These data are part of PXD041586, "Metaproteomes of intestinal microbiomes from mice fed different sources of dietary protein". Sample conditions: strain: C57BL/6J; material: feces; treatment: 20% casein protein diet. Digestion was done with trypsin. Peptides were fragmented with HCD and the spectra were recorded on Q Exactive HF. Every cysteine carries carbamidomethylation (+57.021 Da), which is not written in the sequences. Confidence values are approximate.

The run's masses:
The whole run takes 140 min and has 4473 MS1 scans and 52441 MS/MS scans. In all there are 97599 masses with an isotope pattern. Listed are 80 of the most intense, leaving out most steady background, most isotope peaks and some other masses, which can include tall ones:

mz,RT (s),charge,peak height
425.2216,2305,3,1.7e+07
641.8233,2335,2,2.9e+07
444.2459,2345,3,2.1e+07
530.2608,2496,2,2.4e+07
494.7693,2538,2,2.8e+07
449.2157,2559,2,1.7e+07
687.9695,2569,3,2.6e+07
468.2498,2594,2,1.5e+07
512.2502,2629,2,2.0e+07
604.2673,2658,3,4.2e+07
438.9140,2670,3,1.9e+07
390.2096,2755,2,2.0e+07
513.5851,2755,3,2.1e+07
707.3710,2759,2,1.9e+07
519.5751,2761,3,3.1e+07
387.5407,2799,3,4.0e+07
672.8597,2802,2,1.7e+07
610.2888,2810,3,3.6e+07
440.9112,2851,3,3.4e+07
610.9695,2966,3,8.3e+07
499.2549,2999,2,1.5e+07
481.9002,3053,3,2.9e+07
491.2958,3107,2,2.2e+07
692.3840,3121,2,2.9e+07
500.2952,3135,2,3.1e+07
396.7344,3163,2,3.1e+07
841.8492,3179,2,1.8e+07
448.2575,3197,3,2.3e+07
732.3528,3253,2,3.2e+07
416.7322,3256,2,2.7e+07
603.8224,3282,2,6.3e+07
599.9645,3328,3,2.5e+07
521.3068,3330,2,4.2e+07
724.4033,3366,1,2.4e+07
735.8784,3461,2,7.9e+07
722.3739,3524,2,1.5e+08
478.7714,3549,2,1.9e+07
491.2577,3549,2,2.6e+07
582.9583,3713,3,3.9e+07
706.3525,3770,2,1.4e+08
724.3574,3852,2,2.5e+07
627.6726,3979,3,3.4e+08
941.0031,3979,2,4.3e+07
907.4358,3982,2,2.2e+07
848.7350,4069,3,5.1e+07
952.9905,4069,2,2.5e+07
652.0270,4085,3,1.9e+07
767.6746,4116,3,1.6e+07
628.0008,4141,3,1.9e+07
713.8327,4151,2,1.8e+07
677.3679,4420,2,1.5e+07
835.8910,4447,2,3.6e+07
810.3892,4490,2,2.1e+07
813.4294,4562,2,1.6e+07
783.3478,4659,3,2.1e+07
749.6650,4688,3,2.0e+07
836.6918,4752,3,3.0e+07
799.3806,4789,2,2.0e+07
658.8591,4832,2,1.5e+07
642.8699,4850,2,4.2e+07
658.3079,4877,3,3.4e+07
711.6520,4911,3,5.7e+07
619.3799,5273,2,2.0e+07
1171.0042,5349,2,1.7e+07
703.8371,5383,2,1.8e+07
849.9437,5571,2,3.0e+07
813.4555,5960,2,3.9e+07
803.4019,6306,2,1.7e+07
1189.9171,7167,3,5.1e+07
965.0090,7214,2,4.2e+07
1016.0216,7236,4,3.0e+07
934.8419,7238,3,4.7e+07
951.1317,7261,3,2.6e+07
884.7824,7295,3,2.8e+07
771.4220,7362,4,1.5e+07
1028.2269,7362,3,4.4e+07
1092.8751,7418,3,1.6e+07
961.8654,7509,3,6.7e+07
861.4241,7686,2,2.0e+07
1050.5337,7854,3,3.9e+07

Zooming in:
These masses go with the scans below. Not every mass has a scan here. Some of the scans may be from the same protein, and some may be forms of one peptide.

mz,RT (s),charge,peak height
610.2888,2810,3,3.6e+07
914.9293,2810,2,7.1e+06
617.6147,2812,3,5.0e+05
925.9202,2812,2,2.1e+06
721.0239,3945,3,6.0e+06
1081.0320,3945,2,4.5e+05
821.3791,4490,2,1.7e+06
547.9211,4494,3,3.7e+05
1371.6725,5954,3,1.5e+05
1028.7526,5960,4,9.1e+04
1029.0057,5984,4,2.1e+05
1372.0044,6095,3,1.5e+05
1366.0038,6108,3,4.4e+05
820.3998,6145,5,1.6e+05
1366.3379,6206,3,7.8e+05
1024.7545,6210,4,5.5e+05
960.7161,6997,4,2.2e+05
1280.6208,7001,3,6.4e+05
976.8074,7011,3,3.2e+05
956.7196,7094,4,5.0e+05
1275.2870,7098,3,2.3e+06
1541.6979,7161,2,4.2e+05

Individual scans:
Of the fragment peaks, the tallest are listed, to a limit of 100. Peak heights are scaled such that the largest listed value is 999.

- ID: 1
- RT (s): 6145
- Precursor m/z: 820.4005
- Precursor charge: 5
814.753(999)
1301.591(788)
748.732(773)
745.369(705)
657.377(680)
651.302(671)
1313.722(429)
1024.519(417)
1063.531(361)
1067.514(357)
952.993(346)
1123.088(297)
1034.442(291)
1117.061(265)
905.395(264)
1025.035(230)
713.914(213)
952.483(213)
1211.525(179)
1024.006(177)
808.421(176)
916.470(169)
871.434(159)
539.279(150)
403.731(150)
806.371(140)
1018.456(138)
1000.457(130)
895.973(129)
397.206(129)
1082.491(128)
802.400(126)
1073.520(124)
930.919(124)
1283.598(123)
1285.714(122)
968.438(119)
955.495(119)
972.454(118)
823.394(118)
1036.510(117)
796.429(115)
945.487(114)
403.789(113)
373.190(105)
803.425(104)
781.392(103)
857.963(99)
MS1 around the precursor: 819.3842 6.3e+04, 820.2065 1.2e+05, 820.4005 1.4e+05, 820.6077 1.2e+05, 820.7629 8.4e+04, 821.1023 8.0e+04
Interpreted peaks: y12+ 1301.591, y7+ 745.369, y12++ 651.302, b10+ 1063.531, y9+ 1034.442, y8+ 905.395, b9+ 916.470, internal PAVE 397.206, y20++ 1082.491, y12-H2O+ 1283.598, y7++ 373.190
Likeliest peptide: SGKDITTVNFPPALASGGGYTMSSQ[+0.9840]LTLPAVECPEGESVK with an M+1 precursor
How sure: weak
Also possible: SGKDITTVNFPPALASGGGYTMSSQLTLPAVECPEGESVK with an M+2 precursor (very weak)
Either deamidation, or the instrument picked a heavier isotope.

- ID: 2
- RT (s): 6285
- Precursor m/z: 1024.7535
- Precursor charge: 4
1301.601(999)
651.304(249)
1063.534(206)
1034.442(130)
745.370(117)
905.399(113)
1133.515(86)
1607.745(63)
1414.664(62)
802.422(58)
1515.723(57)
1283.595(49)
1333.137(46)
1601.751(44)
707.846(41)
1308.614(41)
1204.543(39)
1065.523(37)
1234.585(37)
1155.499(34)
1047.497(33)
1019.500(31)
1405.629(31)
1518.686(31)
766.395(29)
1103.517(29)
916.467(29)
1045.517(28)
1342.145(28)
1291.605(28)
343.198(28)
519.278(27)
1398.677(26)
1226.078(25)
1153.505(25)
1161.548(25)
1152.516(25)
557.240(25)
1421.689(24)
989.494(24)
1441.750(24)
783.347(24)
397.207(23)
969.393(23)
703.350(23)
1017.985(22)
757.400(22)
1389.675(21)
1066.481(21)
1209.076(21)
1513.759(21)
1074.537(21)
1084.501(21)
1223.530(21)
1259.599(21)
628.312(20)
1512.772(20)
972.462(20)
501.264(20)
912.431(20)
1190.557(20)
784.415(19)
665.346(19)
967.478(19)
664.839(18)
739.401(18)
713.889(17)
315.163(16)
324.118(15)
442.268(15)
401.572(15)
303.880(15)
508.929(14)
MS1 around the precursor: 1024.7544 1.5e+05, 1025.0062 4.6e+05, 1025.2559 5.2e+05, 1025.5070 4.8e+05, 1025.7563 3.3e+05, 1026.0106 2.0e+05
Interpreted peaks: y12+ 1301.601, y12++ 651.304, b10+ 1063.534, y9+ 1034.442, y7+ 745.370, y8+ 905.399, y10+ 1133.515, y13+ 1414.664, b8+ 802.422, y14+ 1515.723, y12-H2O+ 1283.595, b27-NH3++ 1333.137, y13++ 707.846, y11+ 1204.543, b25++ 1234.585, b9+ 916.467, b10-H2O+ 1045.517, internal QLT 343.198, y5+ 519.278, b25-NH3++ 1226.078, b24-H2O++ 1161.548, internal PAVEC 557.240, b14+ 1441.750, internal PAVE 397.207, b7+ 703.350, b21++ 1017.985, b28-NH3++ 1389.675, b22-H2O++ 1074.537, b15+ 1512.772, b5+ 501.264, b8-H2O+ 784.415, b13++ iso1 665.346, b20++ 967.478, b13++ 664.839, internal TVN 315.163
Likeliest peptide: SGKDITTVNFPPALASGGGYTMSSQLTLPAVECPEGESVK
How sure: strong
Also possible: none

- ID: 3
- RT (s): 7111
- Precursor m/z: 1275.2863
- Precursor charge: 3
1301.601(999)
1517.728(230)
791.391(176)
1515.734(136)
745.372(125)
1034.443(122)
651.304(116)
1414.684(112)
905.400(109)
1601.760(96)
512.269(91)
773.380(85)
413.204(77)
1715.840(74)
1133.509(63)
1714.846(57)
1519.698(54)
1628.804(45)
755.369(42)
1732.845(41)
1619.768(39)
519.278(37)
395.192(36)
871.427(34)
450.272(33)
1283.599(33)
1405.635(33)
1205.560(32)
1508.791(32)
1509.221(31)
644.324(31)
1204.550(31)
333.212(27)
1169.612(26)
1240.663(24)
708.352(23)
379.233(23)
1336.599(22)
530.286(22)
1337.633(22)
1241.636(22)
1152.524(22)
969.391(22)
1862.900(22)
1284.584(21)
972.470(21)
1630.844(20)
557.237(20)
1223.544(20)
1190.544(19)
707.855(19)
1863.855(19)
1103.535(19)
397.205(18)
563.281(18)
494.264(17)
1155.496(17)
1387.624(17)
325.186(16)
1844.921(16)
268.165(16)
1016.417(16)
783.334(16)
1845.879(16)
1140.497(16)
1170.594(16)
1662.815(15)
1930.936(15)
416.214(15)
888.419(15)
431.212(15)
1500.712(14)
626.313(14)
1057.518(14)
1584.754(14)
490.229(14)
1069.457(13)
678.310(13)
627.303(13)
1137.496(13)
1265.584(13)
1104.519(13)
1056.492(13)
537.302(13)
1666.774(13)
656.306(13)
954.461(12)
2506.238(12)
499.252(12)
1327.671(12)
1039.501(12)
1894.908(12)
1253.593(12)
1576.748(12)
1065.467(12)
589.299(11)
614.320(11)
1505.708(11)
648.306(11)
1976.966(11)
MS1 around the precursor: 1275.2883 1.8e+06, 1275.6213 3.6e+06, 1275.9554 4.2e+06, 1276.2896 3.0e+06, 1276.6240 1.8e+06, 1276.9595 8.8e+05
Compared with scan 2, the neutral mass is about 272.15 Da lighter. Shared peaks include that scan's y8+, y9+, y10+, y11+, y12+, y12++, y13+ and y14+. Moved by the same mass: that scan's b7+ to 431.212 (b4+ here), b8+ to 530.286 (b5+ here), b9+ to 644.324 (b6+ here), b10+ to 791.391 (b7+ here), b14+ to 1169.612 (b11+ here).
Interpreted peaks: y12+ 1301.601, b7+ 791.391, y14+ 1515.734, y7+ 745.372, y9+ 1034.443, y12++ 651.304, y13+ 1414.684, y8+ 905.400, b5-H2O+ 512.269, b7-H2O+ 773.380, b4-H2O+ 413.204, y10+ 1133.509, y15+ 1628.804, y5+ 519.278, internal PPALA 450.272, y12-H2O+ 1283.599, y11+ iso1 1205.560, b6+ 644.324, y11+ 1204.550, y3+ 333.212, b11+ 1169.612, b12+ 1240.663, internal PPAL 379.233, b5+ 530.286, y12-NH3+ 1284.584, internal PAVEC 557.237, internal PAVE 397.205, internal PAV 268.165, y18+ 1930.936, internal TTVN 416.214, b4+ 431.212, b6-H2O+ 626.313, b6-NH3+ 627.303, internal PPALAS 537.302, b10-NH3+ 1039.501
Likeliest peptide: DITTVNFPPALASGGGYTMSSQLTLPAVECPEGESVK
How sure: very strong
Also possible: none

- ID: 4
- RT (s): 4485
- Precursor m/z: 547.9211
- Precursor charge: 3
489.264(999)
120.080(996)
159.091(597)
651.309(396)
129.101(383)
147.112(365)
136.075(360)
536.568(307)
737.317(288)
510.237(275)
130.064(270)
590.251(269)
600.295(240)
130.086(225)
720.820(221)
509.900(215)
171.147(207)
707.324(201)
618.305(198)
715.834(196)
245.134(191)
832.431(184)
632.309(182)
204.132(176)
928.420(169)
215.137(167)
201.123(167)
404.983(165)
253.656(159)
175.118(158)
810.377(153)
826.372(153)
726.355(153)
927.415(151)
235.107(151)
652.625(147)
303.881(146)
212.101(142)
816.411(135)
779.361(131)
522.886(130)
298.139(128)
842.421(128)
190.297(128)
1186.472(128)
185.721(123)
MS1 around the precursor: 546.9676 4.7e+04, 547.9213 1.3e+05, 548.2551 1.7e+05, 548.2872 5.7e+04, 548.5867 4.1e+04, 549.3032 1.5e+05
Interpreted peaks: y5+ 489.264, imm(F) 120.080, imm(W) 159.091, y12++ 651.309, y1-H2O+ 129.101, y1+ 147.112, y1-NH3+ 130.086, y13-NH3++ 707.324, y13++ 715.834, y5++ 245.134, y2+ 204.132, y8+ iso1 928.420, y7+ 826.372, y8+ 927.415, b2+ 212.101
Likeliest peptide: NPEGAVFTWEPSTGK plus a sodium ion in place of a proton (+21.982 Da), site not determined
How sure: strong
Also possible: none

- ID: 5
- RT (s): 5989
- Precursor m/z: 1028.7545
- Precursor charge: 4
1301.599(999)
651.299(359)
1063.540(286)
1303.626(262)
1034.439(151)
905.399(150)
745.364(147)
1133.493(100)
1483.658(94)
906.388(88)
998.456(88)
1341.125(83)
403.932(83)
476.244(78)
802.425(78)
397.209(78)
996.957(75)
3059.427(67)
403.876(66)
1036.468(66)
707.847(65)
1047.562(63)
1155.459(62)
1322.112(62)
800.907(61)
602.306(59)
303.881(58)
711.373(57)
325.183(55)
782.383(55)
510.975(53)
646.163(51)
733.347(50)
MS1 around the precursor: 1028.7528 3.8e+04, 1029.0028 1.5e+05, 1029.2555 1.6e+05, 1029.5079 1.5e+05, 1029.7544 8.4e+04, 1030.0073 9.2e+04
Against scan 2, this peptide measures about 16.00 Da heavier. Recurring here: scan 2's b10+, y7+, y8+, y9+, y10+, y12+, y12++ and y13++.
Interpreted peaks: y12+ 1301.599, y12++ 651.299, b10+ 1063.540, y9+ 1034.439, y8+ 905.399, y7+ 745.364, y10+ 1133.493, b27-NH3++ 1341.125, b8+ 802.425, internal PAVE 397.209, y13++ 707.847, b6+ 602.306
Likeliest peptide: SGKDITTVNFPPALASGGGYTM[+15.9949]SSQLTLPAVECPEGESVK
How sure: weak
Also possible: none

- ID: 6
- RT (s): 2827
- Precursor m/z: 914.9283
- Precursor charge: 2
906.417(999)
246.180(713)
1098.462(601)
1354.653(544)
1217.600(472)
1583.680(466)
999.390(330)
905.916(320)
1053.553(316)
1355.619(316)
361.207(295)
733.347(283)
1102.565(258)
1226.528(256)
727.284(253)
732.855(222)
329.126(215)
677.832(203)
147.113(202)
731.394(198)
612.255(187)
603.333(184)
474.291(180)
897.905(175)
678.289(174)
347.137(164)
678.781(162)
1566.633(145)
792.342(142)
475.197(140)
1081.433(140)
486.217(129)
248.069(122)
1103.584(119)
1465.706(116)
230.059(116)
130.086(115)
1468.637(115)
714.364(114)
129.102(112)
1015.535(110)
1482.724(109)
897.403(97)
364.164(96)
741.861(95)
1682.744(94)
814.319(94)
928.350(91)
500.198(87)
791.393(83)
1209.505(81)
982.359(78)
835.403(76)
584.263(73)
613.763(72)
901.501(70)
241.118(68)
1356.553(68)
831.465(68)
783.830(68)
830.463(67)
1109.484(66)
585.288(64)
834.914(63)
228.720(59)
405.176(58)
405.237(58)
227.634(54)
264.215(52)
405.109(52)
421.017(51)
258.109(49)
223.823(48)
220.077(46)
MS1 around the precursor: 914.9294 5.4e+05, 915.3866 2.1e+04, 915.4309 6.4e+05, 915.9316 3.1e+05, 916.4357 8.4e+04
Interpreted peaks: precursor-NH3++ 906.417, y2+ 246.180, b10+ 1098.462, y12+ 1354.653, y11+ 1217.600, b14+ 1583.680, b9+ 999.390, precursor-H2O++ 905.916, y3+ 361.207, y13-NH3++ 733.347, y10+ 1102.565, b11+ 1226.528, b6+ 727.284, y13-H2O++ 732.855, b3-H2O+ 329.126, y12++ 677.832, y1+ 147.113, y6+ 731.394, b5+ 612.255, y5+ 603.333, y4+ 474.291, b12++ 678.289, b3+ 347.137, b14-NH3+ 1566.633, b14++ 792.342, b4+ 475.197, b10-NH3+ 1081.433, internal QELD 486.217, b2+ 248.069, y13-NH3+ 1465.706, b2-H2O+ 230.059, y1-NH3+ 130.086, b13+ 1468.637, y6-NH3+ 714.364, y1-H2O+ 129.102, y9+ 1015.535, y13+ 1482.724, y13++ 741.861, b15+ 1682.744, b7+ 814.319, b8+ 928.350, b9++ 500.198, y14++ 791.393, b11-NH3+ 1209.505, b9-NH3+ 982.359, a5+ 584.263, b11++ 613.763, y8+ 901.501, y7+ iso1 831.465, b14-NH3++ 783.830, y7+ 830.463, y15++ 834.914, internal QE 258.109, a2+ 220.077
Likeliest peptide: CSVQHDSNAVQELDVK
How sure: very strong
Also possible: none

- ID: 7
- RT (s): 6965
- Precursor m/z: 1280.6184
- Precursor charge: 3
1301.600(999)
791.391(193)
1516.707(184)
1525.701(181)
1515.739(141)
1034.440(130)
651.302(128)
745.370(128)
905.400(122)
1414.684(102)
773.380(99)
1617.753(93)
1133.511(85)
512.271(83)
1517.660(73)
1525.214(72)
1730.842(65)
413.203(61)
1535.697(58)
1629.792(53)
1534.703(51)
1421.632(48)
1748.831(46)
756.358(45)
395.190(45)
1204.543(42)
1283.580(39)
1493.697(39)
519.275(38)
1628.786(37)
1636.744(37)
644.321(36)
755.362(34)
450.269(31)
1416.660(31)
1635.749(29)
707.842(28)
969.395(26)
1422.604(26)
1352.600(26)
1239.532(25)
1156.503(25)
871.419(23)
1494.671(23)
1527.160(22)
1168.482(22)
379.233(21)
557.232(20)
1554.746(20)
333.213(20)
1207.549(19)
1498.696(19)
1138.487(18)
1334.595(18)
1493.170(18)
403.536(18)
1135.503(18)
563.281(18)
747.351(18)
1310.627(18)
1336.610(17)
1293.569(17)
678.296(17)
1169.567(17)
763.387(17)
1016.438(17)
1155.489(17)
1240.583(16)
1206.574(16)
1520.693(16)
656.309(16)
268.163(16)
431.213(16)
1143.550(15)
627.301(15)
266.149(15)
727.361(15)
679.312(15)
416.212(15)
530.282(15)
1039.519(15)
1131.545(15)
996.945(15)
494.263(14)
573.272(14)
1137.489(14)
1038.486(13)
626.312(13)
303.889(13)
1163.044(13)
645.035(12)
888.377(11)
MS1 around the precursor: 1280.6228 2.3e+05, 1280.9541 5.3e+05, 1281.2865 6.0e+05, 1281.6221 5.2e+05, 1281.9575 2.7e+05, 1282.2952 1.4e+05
Relative to scan 3, the neutral mass is about 16.00 Da heavier. Shared peaks include that scan's y8+, y9+, y10+, y11+, y12+, y12++, y13+ and y14+.
Interpreted peaks: y12+ 1301.600, b7+ 791.391, y30-NH3++ 1516.707, y14+ 1515.739, y9+ 1034.440, y12++ 651.302, y7+ 745.370, y8+ 905.400, y13+ 1414.684, b7-H2O+ 773.380, y10+ 1133.511, b5-H2O+ 512.271, y30++ 1525.214, b4-H2O+ 413.203, y11+ 1204.543, y12-H2O+ 1283.580, y5+ 519.275, b6+ 644.321, internal PPALA 450.269, y13++ 707.842, b8-NH3+ 871.419, internal PPAL 379.233, y3+ 333.213, y14-NH3+ 1498.696, y9-H2O+ 1016.438, internal PAV 268.163, b4+ 431.213, b6-NH3+ 627.301, internal PPA 266.149, y7-H2O+ 727.361, internal TTVN 416.212, b5+ 530.282, b6-H2O+ 626.312, y21-NH3++ 1163.044, y8-NH3+ 888.377
Likeliest peptide: DITTVNFPPALASGGGYTM[+15.9949]SSQLTLPAVECPEGESVK
How sure: strong
Also possible: none

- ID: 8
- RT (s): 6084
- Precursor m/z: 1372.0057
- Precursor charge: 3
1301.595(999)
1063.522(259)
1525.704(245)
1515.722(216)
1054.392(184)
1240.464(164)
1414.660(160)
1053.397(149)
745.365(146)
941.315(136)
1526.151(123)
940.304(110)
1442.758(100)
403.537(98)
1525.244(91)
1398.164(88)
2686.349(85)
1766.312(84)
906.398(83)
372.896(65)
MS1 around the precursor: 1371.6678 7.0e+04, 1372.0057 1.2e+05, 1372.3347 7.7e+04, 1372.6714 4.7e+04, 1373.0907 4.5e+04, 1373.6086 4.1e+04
Interpreted peaks: y12+ 1301.595, b10+ 1063.522, y14+ 1515.722, y13+ 1414.660, y7+ 745.365
Likeliest peptide: SGKDITTVNFPPALASGGGYTM[+15.9949]SSQLTLPAVECPEGESVK with an M+2 precursor
How sure: weak
Also possible: none

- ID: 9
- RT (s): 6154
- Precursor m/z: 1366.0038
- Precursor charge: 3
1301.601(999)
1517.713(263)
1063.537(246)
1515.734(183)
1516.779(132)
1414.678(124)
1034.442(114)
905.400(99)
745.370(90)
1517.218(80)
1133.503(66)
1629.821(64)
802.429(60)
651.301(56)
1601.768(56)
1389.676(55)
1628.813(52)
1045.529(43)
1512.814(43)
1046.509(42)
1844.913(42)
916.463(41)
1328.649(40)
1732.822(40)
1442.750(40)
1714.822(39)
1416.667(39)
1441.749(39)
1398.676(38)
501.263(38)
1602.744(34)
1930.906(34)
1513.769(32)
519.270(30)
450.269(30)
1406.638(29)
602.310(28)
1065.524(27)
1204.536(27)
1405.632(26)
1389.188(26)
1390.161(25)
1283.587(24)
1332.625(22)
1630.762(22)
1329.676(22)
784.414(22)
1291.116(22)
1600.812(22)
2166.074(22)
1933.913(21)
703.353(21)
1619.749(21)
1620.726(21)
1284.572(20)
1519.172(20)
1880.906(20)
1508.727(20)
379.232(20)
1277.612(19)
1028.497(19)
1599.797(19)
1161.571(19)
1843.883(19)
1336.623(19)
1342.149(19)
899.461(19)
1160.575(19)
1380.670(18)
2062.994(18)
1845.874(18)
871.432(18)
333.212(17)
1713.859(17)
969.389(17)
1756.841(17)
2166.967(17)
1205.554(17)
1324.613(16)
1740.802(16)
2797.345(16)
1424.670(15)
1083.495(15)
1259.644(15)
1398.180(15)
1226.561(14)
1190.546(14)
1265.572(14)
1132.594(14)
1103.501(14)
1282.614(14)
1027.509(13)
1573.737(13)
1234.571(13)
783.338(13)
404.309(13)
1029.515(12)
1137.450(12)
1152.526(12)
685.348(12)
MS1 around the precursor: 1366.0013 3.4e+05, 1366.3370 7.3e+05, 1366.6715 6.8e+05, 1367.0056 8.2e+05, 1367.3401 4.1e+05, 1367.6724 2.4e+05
The same neutral mass as scan 2, in a different charge state, but 2 min earlier. Recurring here: scan 2's y8+, y9+, y10+, y11+, y12+, y12++, y13+ and y14+.
Interpreted peaks: y12+ 1301.601, y30++ iso1 1517.713, b10+ 1063.537, y14+ 1515.734, y13+ 1414.678, y9+ 1034.442, y8+ 905.400, y7+ 745.370, y30++ 1517.218, y10+ 1133.503, y15+ iso1 1629.821, b8+ 802.429, y12++ 651.301, b28-NH3++ 1389.676, y15+ 1628.813, b10-H2O+ 1045.529, b15+ 1512.814, b10-NH3+ 1046.509, b9+ 916.463, b13+ 1328.649, b14+ iso1 1442.750, b14+ 1441.749, b28++ iso1 1398.676, b5+ 501.263, y18+ 1930.906, y5+ 519.270, internal PPALA 450.269, b6+ 602.310, y11+ 1204.536, b28-H2O++ 1389.188, y12-H2O+ 1283.587, b27-H2O++ 1332.625, b8-H2O+ 784.414, b26++ 1291.116, b16+ iso1 1600.812, b22+ 2166.074, b20+ 1933.913, b7+ 703.353, y12-NH3+ 1284.572, y30-NH3++ 1508.727, internal PPAL 379.232, b16+ 1599.797, b24-H2O++ 1161.571, y17+ 1843.883, b9-NH3+ 899.461, b11+ 1160.575, y36-H2O++ 1845.874, y3+ 333.212, b18+ 1713.859, y16+ 1756.841, b28++ 1398.180, a11+ 1132.594, b26-NH3++ 1282.614, b25++ 1234.571, b7-H2O+ 685.348
Likeliest peptide: SGKDITTVNFPPALASGGGYTMSSQLTLPAVECPEGESVK
How sure: very strong
Also possible: none

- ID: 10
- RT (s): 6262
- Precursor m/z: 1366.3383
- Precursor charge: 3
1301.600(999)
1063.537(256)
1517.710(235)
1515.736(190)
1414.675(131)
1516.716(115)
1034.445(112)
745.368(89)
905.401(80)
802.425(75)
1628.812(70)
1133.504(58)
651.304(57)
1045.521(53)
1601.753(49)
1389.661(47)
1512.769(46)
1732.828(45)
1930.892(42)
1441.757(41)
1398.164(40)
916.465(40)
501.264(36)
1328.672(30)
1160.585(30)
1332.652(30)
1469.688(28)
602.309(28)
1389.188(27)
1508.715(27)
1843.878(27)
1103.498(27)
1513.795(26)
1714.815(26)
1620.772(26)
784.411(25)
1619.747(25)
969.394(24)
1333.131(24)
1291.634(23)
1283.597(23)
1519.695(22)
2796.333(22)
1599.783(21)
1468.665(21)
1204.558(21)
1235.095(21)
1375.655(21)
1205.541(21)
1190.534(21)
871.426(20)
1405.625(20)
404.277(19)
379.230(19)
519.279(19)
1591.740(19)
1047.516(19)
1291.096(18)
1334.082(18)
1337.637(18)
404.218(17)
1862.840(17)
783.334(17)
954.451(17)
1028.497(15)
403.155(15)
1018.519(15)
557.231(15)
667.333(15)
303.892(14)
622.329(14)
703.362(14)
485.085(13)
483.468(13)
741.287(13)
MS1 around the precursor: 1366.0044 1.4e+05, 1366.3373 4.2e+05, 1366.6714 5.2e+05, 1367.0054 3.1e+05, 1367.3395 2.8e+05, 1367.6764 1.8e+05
Interpreted peaks: y12+ 1301.600, b10+ 1063.537, y14+ 1515.736, y13+ 1414.675, y9+ 1034.445, y7+ 745.368, y8+ 905.401, b8+ 802.425, y15+ 1628.812, y10+ 1133.504, y12++ 651.304, b10-H2O+ 1045.521, b28-NH3++ 1389.661, b15+ 1512.769, b14+ 1441.757, b9+ 916.465, b5+ 501.264, b13+ 1328.672, b11+ 1160.585, b27-H2O++ 1332.652, b6+ 602.309, b28-H2O++ 1389.188, y30-NH3++ 1508.715, y17+ 1843.878, b8-H2O+ 784.411, b27-NH3++ 1333.131, y12-H2O+ 1283.597, y11+ 1204.558, y27-H2O++ 1375.655, internal PPAL 379.230, y5+ 519.279, b7+ 703.362
Likeliest peptide: SGKDITTVNFPPALASGGGYTMSSQLTLPAVECPEGESVK with an M+1 precursor
How sure: moderate
Also possible: SGKDITTVNFPPALASGGGYTMSSQ[+0.9840]LTLPAVECPEGESVK (very weak)
Either deamidation, or the instrument picked a heavier isotope.

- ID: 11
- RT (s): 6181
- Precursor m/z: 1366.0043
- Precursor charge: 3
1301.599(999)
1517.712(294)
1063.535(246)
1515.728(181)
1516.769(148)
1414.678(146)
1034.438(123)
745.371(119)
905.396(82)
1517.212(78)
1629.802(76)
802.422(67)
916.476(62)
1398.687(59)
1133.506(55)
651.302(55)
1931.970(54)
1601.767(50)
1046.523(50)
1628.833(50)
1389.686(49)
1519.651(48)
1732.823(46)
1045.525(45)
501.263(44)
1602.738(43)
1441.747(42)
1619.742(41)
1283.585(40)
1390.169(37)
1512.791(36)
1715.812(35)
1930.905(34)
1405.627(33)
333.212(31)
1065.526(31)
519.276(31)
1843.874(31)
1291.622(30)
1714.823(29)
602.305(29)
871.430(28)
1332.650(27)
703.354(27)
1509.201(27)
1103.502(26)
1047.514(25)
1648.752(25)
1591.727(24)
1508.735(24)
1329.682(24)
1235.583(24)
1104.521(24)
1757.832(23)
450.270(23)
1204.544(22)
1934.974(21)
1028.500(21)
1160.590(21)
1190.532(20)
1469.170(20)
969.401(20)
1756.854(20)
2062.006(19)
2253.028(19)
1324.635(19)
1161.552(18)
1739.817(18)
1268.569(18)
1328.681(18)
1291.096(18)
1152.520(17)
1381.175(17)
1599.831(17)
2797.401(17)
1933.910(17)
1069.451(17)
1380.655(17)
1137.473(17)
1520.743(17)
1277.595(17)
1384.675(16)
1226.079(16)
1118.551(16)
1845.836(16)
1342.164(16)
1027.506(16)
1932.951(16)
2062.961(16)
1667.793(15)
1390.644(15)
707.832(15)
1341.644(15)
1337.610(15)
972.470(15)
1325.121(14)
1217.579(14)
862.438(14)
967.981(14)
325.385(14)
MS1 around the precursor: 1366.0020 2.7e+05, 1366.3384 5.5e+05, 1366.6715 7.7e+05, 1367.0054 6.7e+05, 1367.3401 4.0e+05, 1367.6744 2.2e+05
The same precursor as scan 9 and at about the same time. Shared peaks include that scan's y12++, y13+, y14+, y15+, y16+, y17+, y18+ and y30++.
Interpreted peaks: y12+ 1301.599, b10+ 1063.535, y14+ 1515.728, y13+ 1414.678, y9+ 1034.438, y7+ 745.371, y8+ 905.396, y30++ 1517.212, b8+ 802.422, b9+ 916.476, y10+ 1133.506, y12++ 651.302, b10-NH3+ 1046.523, y15+ 1628.833, b28-NH3++ 1389.686, b10-H2O+ 1045.525, b5+ 501.263, b14+ 1441.747, y12-H2O+ 1283.585, b15+ 1512.791, b34-H2O++ 1715.812, y18+ 1930.905, y3+ 333.212, y5+ 519.276, y17+ 1843.874, b6+ 602.305, b27-H2O++ 1332.650, b7+ 703.354, y30-NH3++ 1508.735, b13+ iso1 1329.682, internal PPALA 450.270, y11+ 1204.544, b11+ 1160.590, y16+ 1756.854, y19+ 2062.006, b23+ 2253.028, b24-H2O++ 1161.552, y16-NH3+ 1739.817, b13+ 1328.681, b16+ 1599.831, y27++ 1384.675, b25-NH3++ 1226.079, b33-NH3++ 1667.793, y13++ 707.832, b27++ 1341.644
Likeliest peptide: SGKDITTVNFPPALASGGGYTMSSQLTLPAVECPEGESVK
How sure: very strong
Also possible: none

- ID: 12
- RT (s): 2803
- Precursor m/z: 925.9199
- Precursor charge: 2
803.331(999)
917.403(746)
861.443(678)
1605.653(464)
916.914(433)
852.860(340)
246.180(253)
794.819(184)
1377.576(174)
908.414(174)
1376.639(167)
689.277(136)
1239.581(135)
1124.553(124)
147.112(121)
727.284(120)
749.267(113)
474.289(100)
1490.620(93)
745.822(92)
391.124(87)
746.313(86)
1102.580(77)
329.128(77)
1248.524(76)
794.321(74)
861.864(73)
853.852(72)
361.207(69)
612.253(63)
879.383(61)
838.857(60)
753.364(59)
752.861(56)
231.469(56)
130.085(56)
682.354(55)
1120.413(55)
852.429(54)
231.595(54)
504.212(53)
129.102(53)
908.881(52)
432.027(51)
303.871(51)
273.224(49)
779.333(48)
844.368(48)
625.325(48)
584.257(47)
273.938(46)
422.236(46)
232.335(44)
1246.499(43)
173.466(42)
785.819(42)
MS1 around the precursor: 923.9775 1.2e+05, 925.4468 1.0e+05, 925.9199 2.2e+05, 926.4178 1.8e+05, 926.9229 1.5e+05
Compared with scan 6, the neutral mass is about 21.98 Da heavier. The peaks in common include scan 6's b5+, b6+, y1+, y2+, y3+ and y4+. Shifted by that mass, divided by the ion's charge: that scan's b12++ to 689.277, b13+ to 1490.620, b14+ to 1605.653, b14++ to 803.331, y5+ to 625.325.
Interpreted peaks: b14++ 803.331, precursor-NH3++ 917.403, b14+ 1605.653, precursor-H2O++ 916.914, b15++ 852.860, y2+ 246.180, b14-NH3++ 794.819, y12+ 1376.639, b12++ 689.277, y11+ 1239.581, y10+ 1124.553, y1+ 147.112, b6+ 727.284, y4+ 474.289, b13+ 1490.620, b13++ 745.822, b3-H2O+ 329.128, b14-H2O++ 794.321, y3+ 361.207, b5+ 612.253, y6+ 753.364, y13++ 752.861, y1-NH3+ 130.085, y7+ 852.429, y1-H2O+ 129.102, b15-NH3++ 844.368, y5+ 625.325, a5+ 584.257
Likeliest peptide: CSVQHDSNAVQELDVK + a sodium ion in place of a proton (+21.982 Da) (site open)
How sure: strong
Also possible: none

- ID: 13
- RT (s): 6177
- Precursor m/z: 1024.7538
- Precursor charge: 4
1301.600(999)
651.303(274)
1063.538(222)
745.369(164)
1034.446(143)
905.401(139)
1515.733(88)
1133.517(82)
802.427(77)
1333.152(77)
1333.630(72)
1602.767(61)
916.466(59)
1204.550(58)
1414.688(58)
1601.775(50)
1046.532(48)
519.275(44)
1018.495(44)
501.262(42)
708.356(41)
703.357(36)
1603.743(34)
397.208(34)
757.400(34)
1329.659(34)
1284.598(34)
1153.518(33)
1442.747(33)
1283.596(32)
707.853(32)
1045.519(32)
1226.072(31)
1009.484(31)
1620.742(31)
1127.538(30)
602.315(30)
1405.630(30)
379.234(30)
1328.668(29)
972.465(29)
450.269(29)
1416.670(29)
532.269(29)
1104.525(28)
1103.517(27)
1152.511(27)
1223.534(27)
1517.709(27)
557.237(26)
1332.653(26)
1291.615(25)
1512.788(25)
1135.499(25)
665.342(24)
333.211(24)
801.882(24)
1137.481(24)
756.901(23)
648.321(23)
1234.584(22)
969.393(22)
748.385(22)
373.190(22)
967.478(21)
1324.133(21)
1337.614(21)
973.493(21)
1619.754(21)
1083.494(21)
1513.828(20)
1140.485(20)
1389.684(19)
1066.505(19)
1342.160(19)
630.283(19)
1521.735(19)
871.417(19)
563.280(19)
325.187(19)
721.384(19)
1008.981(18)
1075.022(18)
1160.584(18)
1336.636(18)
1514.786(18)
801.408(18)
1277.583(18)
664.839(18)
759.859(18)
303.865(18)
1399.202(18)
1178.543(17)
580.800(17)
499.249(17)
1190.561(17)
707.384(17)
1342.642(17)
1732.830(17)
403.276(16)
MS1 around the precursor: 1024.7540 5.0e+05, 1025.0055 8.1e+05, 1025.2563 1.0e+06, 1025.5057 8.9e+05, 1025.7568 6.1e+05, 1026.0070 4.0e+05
The same precursor as scan 2, but 2 min earlier. Shared peaks include that scan's y9+, y10+, y11+, y12+, y12++, y13+, y13++ and y14+.
Interpreted peaks: y12+ 1301.600, y12++ 651.303, b10+ 1063.538, y7+ 745.369, y9+ 1034.446, y8+ 905.401, y14+ 1515.733, y10+ 1133.517, b8+ 802.427, b27-NH3++ 1333.152, b9+ 916.466, y11+ 1204.550, y13+ 1414.688, b10-NH3+ 1046.532, y5+ 519.275, b5+ 501.262, y13++ iso1 708.356, b7+ 703.357, internal PAVE 397.208, b15++ iso1 757.400, y12-NH3+ 1284.598, y12-H2O+ 1283.596, y13++ 707.853, b10-H2O+ 1045.519, b25-NH3++ 1226.072, b21-NH3++ 1009.484, b6+ 602.315, internal PPAL 379.234, b13+ 1328.668, internal PPALA 450.269, b10++ 532.269, internal PAVEC 557.237, b27-H2O++ 1332.653, b15+ 1512.788, b13++ iso1 665.342, y3+ 333.211, b15++ 756.901, y6+ 648.321, b25++ 1234.584, b15-NH3++ 748.385, y7++ 373.190, b20++ 967.478, b28-NH3++ 1389.684, b14++ 721.384, b22-NH3++ 1075.022, b11+ 1160.584, b13++ 664.839, b11++ 580.800
Likeliest peptide: SGKDITTVNFPPALASGGGYTMSSQLTLPAVECPEGESVK
How sure: very strong
Also possible: none

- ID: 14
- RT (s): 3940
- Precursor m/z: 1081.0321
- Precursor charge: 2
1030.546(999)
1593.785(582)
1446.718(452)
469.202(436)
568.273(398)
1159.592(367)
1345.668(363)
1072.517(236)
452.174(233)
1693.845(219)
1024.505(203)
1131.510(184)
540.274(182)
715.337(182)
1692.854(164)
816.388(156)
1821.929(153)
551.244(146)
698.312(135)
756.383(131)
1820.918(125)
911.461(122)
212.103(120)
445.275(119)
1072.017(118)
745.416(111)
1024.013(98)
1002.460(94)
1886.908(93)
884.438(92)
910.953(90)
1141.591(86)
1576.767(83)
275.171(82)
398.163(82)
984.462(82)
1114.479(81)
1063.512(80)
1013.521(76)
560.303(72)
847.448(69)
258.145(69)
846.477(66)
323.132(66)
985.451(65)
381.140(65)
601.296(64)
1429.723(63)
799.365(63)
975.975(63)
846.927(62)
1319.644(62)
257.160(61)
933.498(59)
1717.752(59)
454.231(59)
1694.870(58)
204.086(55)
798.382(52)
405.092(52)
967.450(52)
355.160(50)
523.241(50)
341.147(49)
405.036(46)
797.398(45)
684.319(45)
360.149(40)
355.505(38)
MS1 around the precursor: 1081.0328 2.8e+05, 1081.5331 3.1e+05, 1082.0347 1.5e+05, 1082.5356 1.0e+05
Compared with scan 4, this peptide measures about 519.31 Da heavier. Shared peaks include that scan's b2+. Shifted by that mass, divided by the ion's charge: scan 4's y7+ to 1345.668 (y12+ here), y8+ to 1446.718 (y13+ here), y12++ to 910.953 (y17++ here).
Interpreted peaks: y10+ 1030.546, y14+ 1593.785, y13+ 1446.718, b5+ 469.202, b6+ 568.273, y11+ 1159.592, y12+ 1345.668, precursor-NH3++ 1072.517, b5-NH3+ 452.174, y15+ iso1 1693.845, b10+ 1131.510, a6+ 540.274, b7+ 715.337, y15+ 1692.854, b8+ 816.388, y17+ iso1 1821.929, b6-NH3+ 551.244, b7-NH3+ 698.312, y17+ 1820.918, y17++ iso1 911.461, b2+ 212.103, y4+ 445.275, precursor-H2O++ 1072.017, y7+ 745.416, y19++ 1024.013, b9+ 1002.460, b18+ 1886.908, y17++ 910.953, y11-H2O+ 1141.591, y14-NH3+ 1576.767, y2+ 275.171, b4+ 398.163, b9-H2O+ 984.462, b10-NH3+ 1114.479, y10-NH3+ 1013.521, y5+ 560.303, y2-NH3+ 258.145, y8+ 846.477, b3-H2O+ 323.132, b9-NH3+ 985.451, b4-NH3+ 381.140, internal PEGAVF 601.296, b8-NH3+ 799.365, y15++ 846.927, y2-H2O+ 257.160, y9+ 933.498, internal PEGAV 454.231, b8-H2O+ 798.382, internal PEGA 355.160, b3+ 341.147, y14++ 797.398
Likeliest peptide: NPEGAVFTWEPSTGKDAVQK
How sure: very strong
Also possible: none

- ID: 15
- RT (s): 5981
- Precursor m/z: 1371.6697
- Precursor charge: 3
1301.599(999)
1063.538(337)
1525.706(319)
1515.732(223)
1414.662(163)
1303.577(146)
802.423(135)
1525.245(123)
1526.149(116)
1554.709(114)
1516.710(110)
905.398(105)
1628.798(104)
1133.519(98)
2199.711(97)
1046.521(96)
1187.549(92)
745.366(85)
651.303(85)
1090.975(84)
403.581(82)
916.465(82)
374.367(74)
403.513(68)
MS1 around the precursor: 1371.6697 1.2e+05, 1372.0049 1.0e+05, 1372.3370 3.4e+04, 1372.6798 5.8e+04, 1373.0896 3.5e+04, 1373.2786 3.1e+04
Interpreted peaks: y12+ 1301.599, b10+ 1063.538, y14+ 1515.732, y13+ 1414.662, b8+ 802.423, y30++ 1525.245, y30-NH3++ 1516.710, y8+ 905.398, y15+ 1628.798, y10+ 1133.519, b10-NH3+ 1046.521, y7+ 745.366, y12++ 651.303, b9+ 916.465
Likeliest peptide: SGKDITTVNFPPALASGGGYTM[+15.9949]SSQLTLPAVECPEGESVK with an M+1 precursor
How sure: strong
Also possible: none

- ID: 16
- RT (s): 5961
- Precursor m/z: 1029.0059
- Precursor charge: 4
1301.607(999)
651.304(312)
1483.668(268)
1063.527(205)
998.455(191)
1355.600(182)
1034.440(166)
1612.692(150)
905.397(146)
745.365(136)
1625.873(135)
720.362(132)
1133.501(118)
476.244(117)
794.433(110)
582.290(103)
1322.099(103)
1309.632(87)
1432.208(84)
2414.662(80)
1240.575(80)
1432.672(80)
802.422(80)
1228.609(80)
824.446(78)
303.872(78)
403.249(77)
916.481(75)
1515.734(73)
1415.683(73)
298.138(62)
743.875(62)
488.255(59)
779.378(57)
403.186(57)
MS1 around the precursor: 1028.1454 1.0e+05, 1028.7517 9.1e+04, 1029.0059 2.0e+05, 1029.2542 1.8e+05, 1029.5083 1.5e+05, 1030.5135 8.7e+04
Interpreted peaks: y12+ 1301.607, y12++ 651.304, b10+ 1063.527, y9+ 1034.440, y8+ 905.397, y7+ 745.365, y10+ 1133.501, b8+ 802.422, b9+ 916.481, y14+ 1515.734
Likeliest peptide: SGKDITTVNFPPALASGGGYTM[+15.9949]SSQLTLPAVECPEGESVK with an M+1 precursor
How sure: weak
Also possible: none

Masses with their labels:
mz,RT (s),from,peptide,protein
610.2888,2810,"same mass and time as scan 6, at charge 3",CSVQHDSNAVQELDVK,Igh-VJ558
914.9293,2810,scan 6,CSVQHDSNAVQELDVK,Igh-VJ558
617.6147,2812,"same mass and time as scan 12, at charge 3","CSVQHDSNAVQELDVK plus a sodium ion in place of a proton (+21.982 Da), site not determined",Igh-VJ558
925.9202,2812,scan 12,"CSVQHDSNAVQELDVK, carrying a sodium ion in place of a proton (+21.982 Da) at an undetermined site",Igh-VJ558
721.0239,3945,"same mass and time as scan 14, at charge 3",NPEGAVFTWEPSTGKDAVQK,Igh-VJ558
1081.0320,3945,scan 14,NPEGAVFTWEPSTGKDAVQK,Igh-VJ558
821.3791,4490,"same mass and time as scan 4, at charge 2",NPEGAVFTWEPSTGK + a sodium ion in place of a proton (+21.982 Da) (site open),Igh-VJ558
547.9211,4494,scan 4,"NPEGAVFTWEPSTGK, carrying a sodium ion in place of a proton (+21.982 Da) at an undetermined site",Igh-VJ558
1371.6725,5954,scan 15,SGKDITTVNFPPALASGGGYTM[+15.9949]SSQLTLPAVECPEGESVK with an M+1 precursor,Igh-VJ558
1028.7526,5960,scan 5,SGKDITTVNFPPALASGGGYTM[+15.9949]SSQLTLPAVECPEGESVK (uncertain),"Igh-VJ558, if the peptide is right"
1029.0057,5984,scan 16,SGKDITTVNFPPALASGGGYTM[+15.9949]SSQLTLPAVECPEGESVK with an M+1 precursor (uncertain),"Igh-VJ558, if the peptide is right"
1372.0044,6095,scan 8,SGKDITTVNFPPALASGGGYTM[+15.9949]SSQLTLPAVECPEGESVK with an M+2 precursor (uncertain),"Igh-VJ558, if the peptide is right"
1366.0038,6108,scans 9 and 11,SGKDITTVNFPPALASGGGYTMSSQLTLPAVECPEGESVK,Igh-VJ558
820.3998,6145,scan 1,SGKDITTVNFPPALASGGGYTMSSQ[+0.9840]LTLPAVECPEGESVK with an M+1 precursor (only a guess),"Igh-VJ558, if the peptide is right"
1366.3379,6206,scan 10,SGKDITTVNFPPALASGGGYTMSSQLTLPAVECPEGESVK with an M+1 precursor (uncertain),Igh-VJ558
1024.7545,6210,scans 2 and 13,SGKDITTVNFPPALASGGGYTMSSQLTLPAVECPEGESVK,Igh-VJ558
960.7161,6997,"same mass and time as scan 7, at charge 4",DITTVNFPPALASGGGYTM[+15.9949]SSQLTLPAVECPEGESVK,Igh-VJ558
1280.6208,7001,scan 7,DITTVNFPPALASGGGYTM[+15.9949]SSQLTLPAVECPEGESVK,Igh-VJ558
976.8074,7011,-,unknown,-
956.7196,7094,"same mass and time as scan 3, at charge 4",DITTVNFPPALASGGGYTMSSQLTLPAVECPEGESVK,Igh-VJ558
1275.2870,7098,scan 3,DITTVNFPPALASGGGYTMSSQLTLPAVECPEGESVK,Igh-VJ558
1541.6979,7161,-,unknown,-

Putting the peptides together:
- Scans 2, 3, 4, 6, 7, 9, 10, 11, 12, 13, 14 and 15: 5 peptides of Igh protein (Igh-VJ558, Q99KA4, Mus musculus). These scans cover residues 187-242 and 288-307 of its 487 residues. Scans 1, 5, 8 and 16 may belong here too.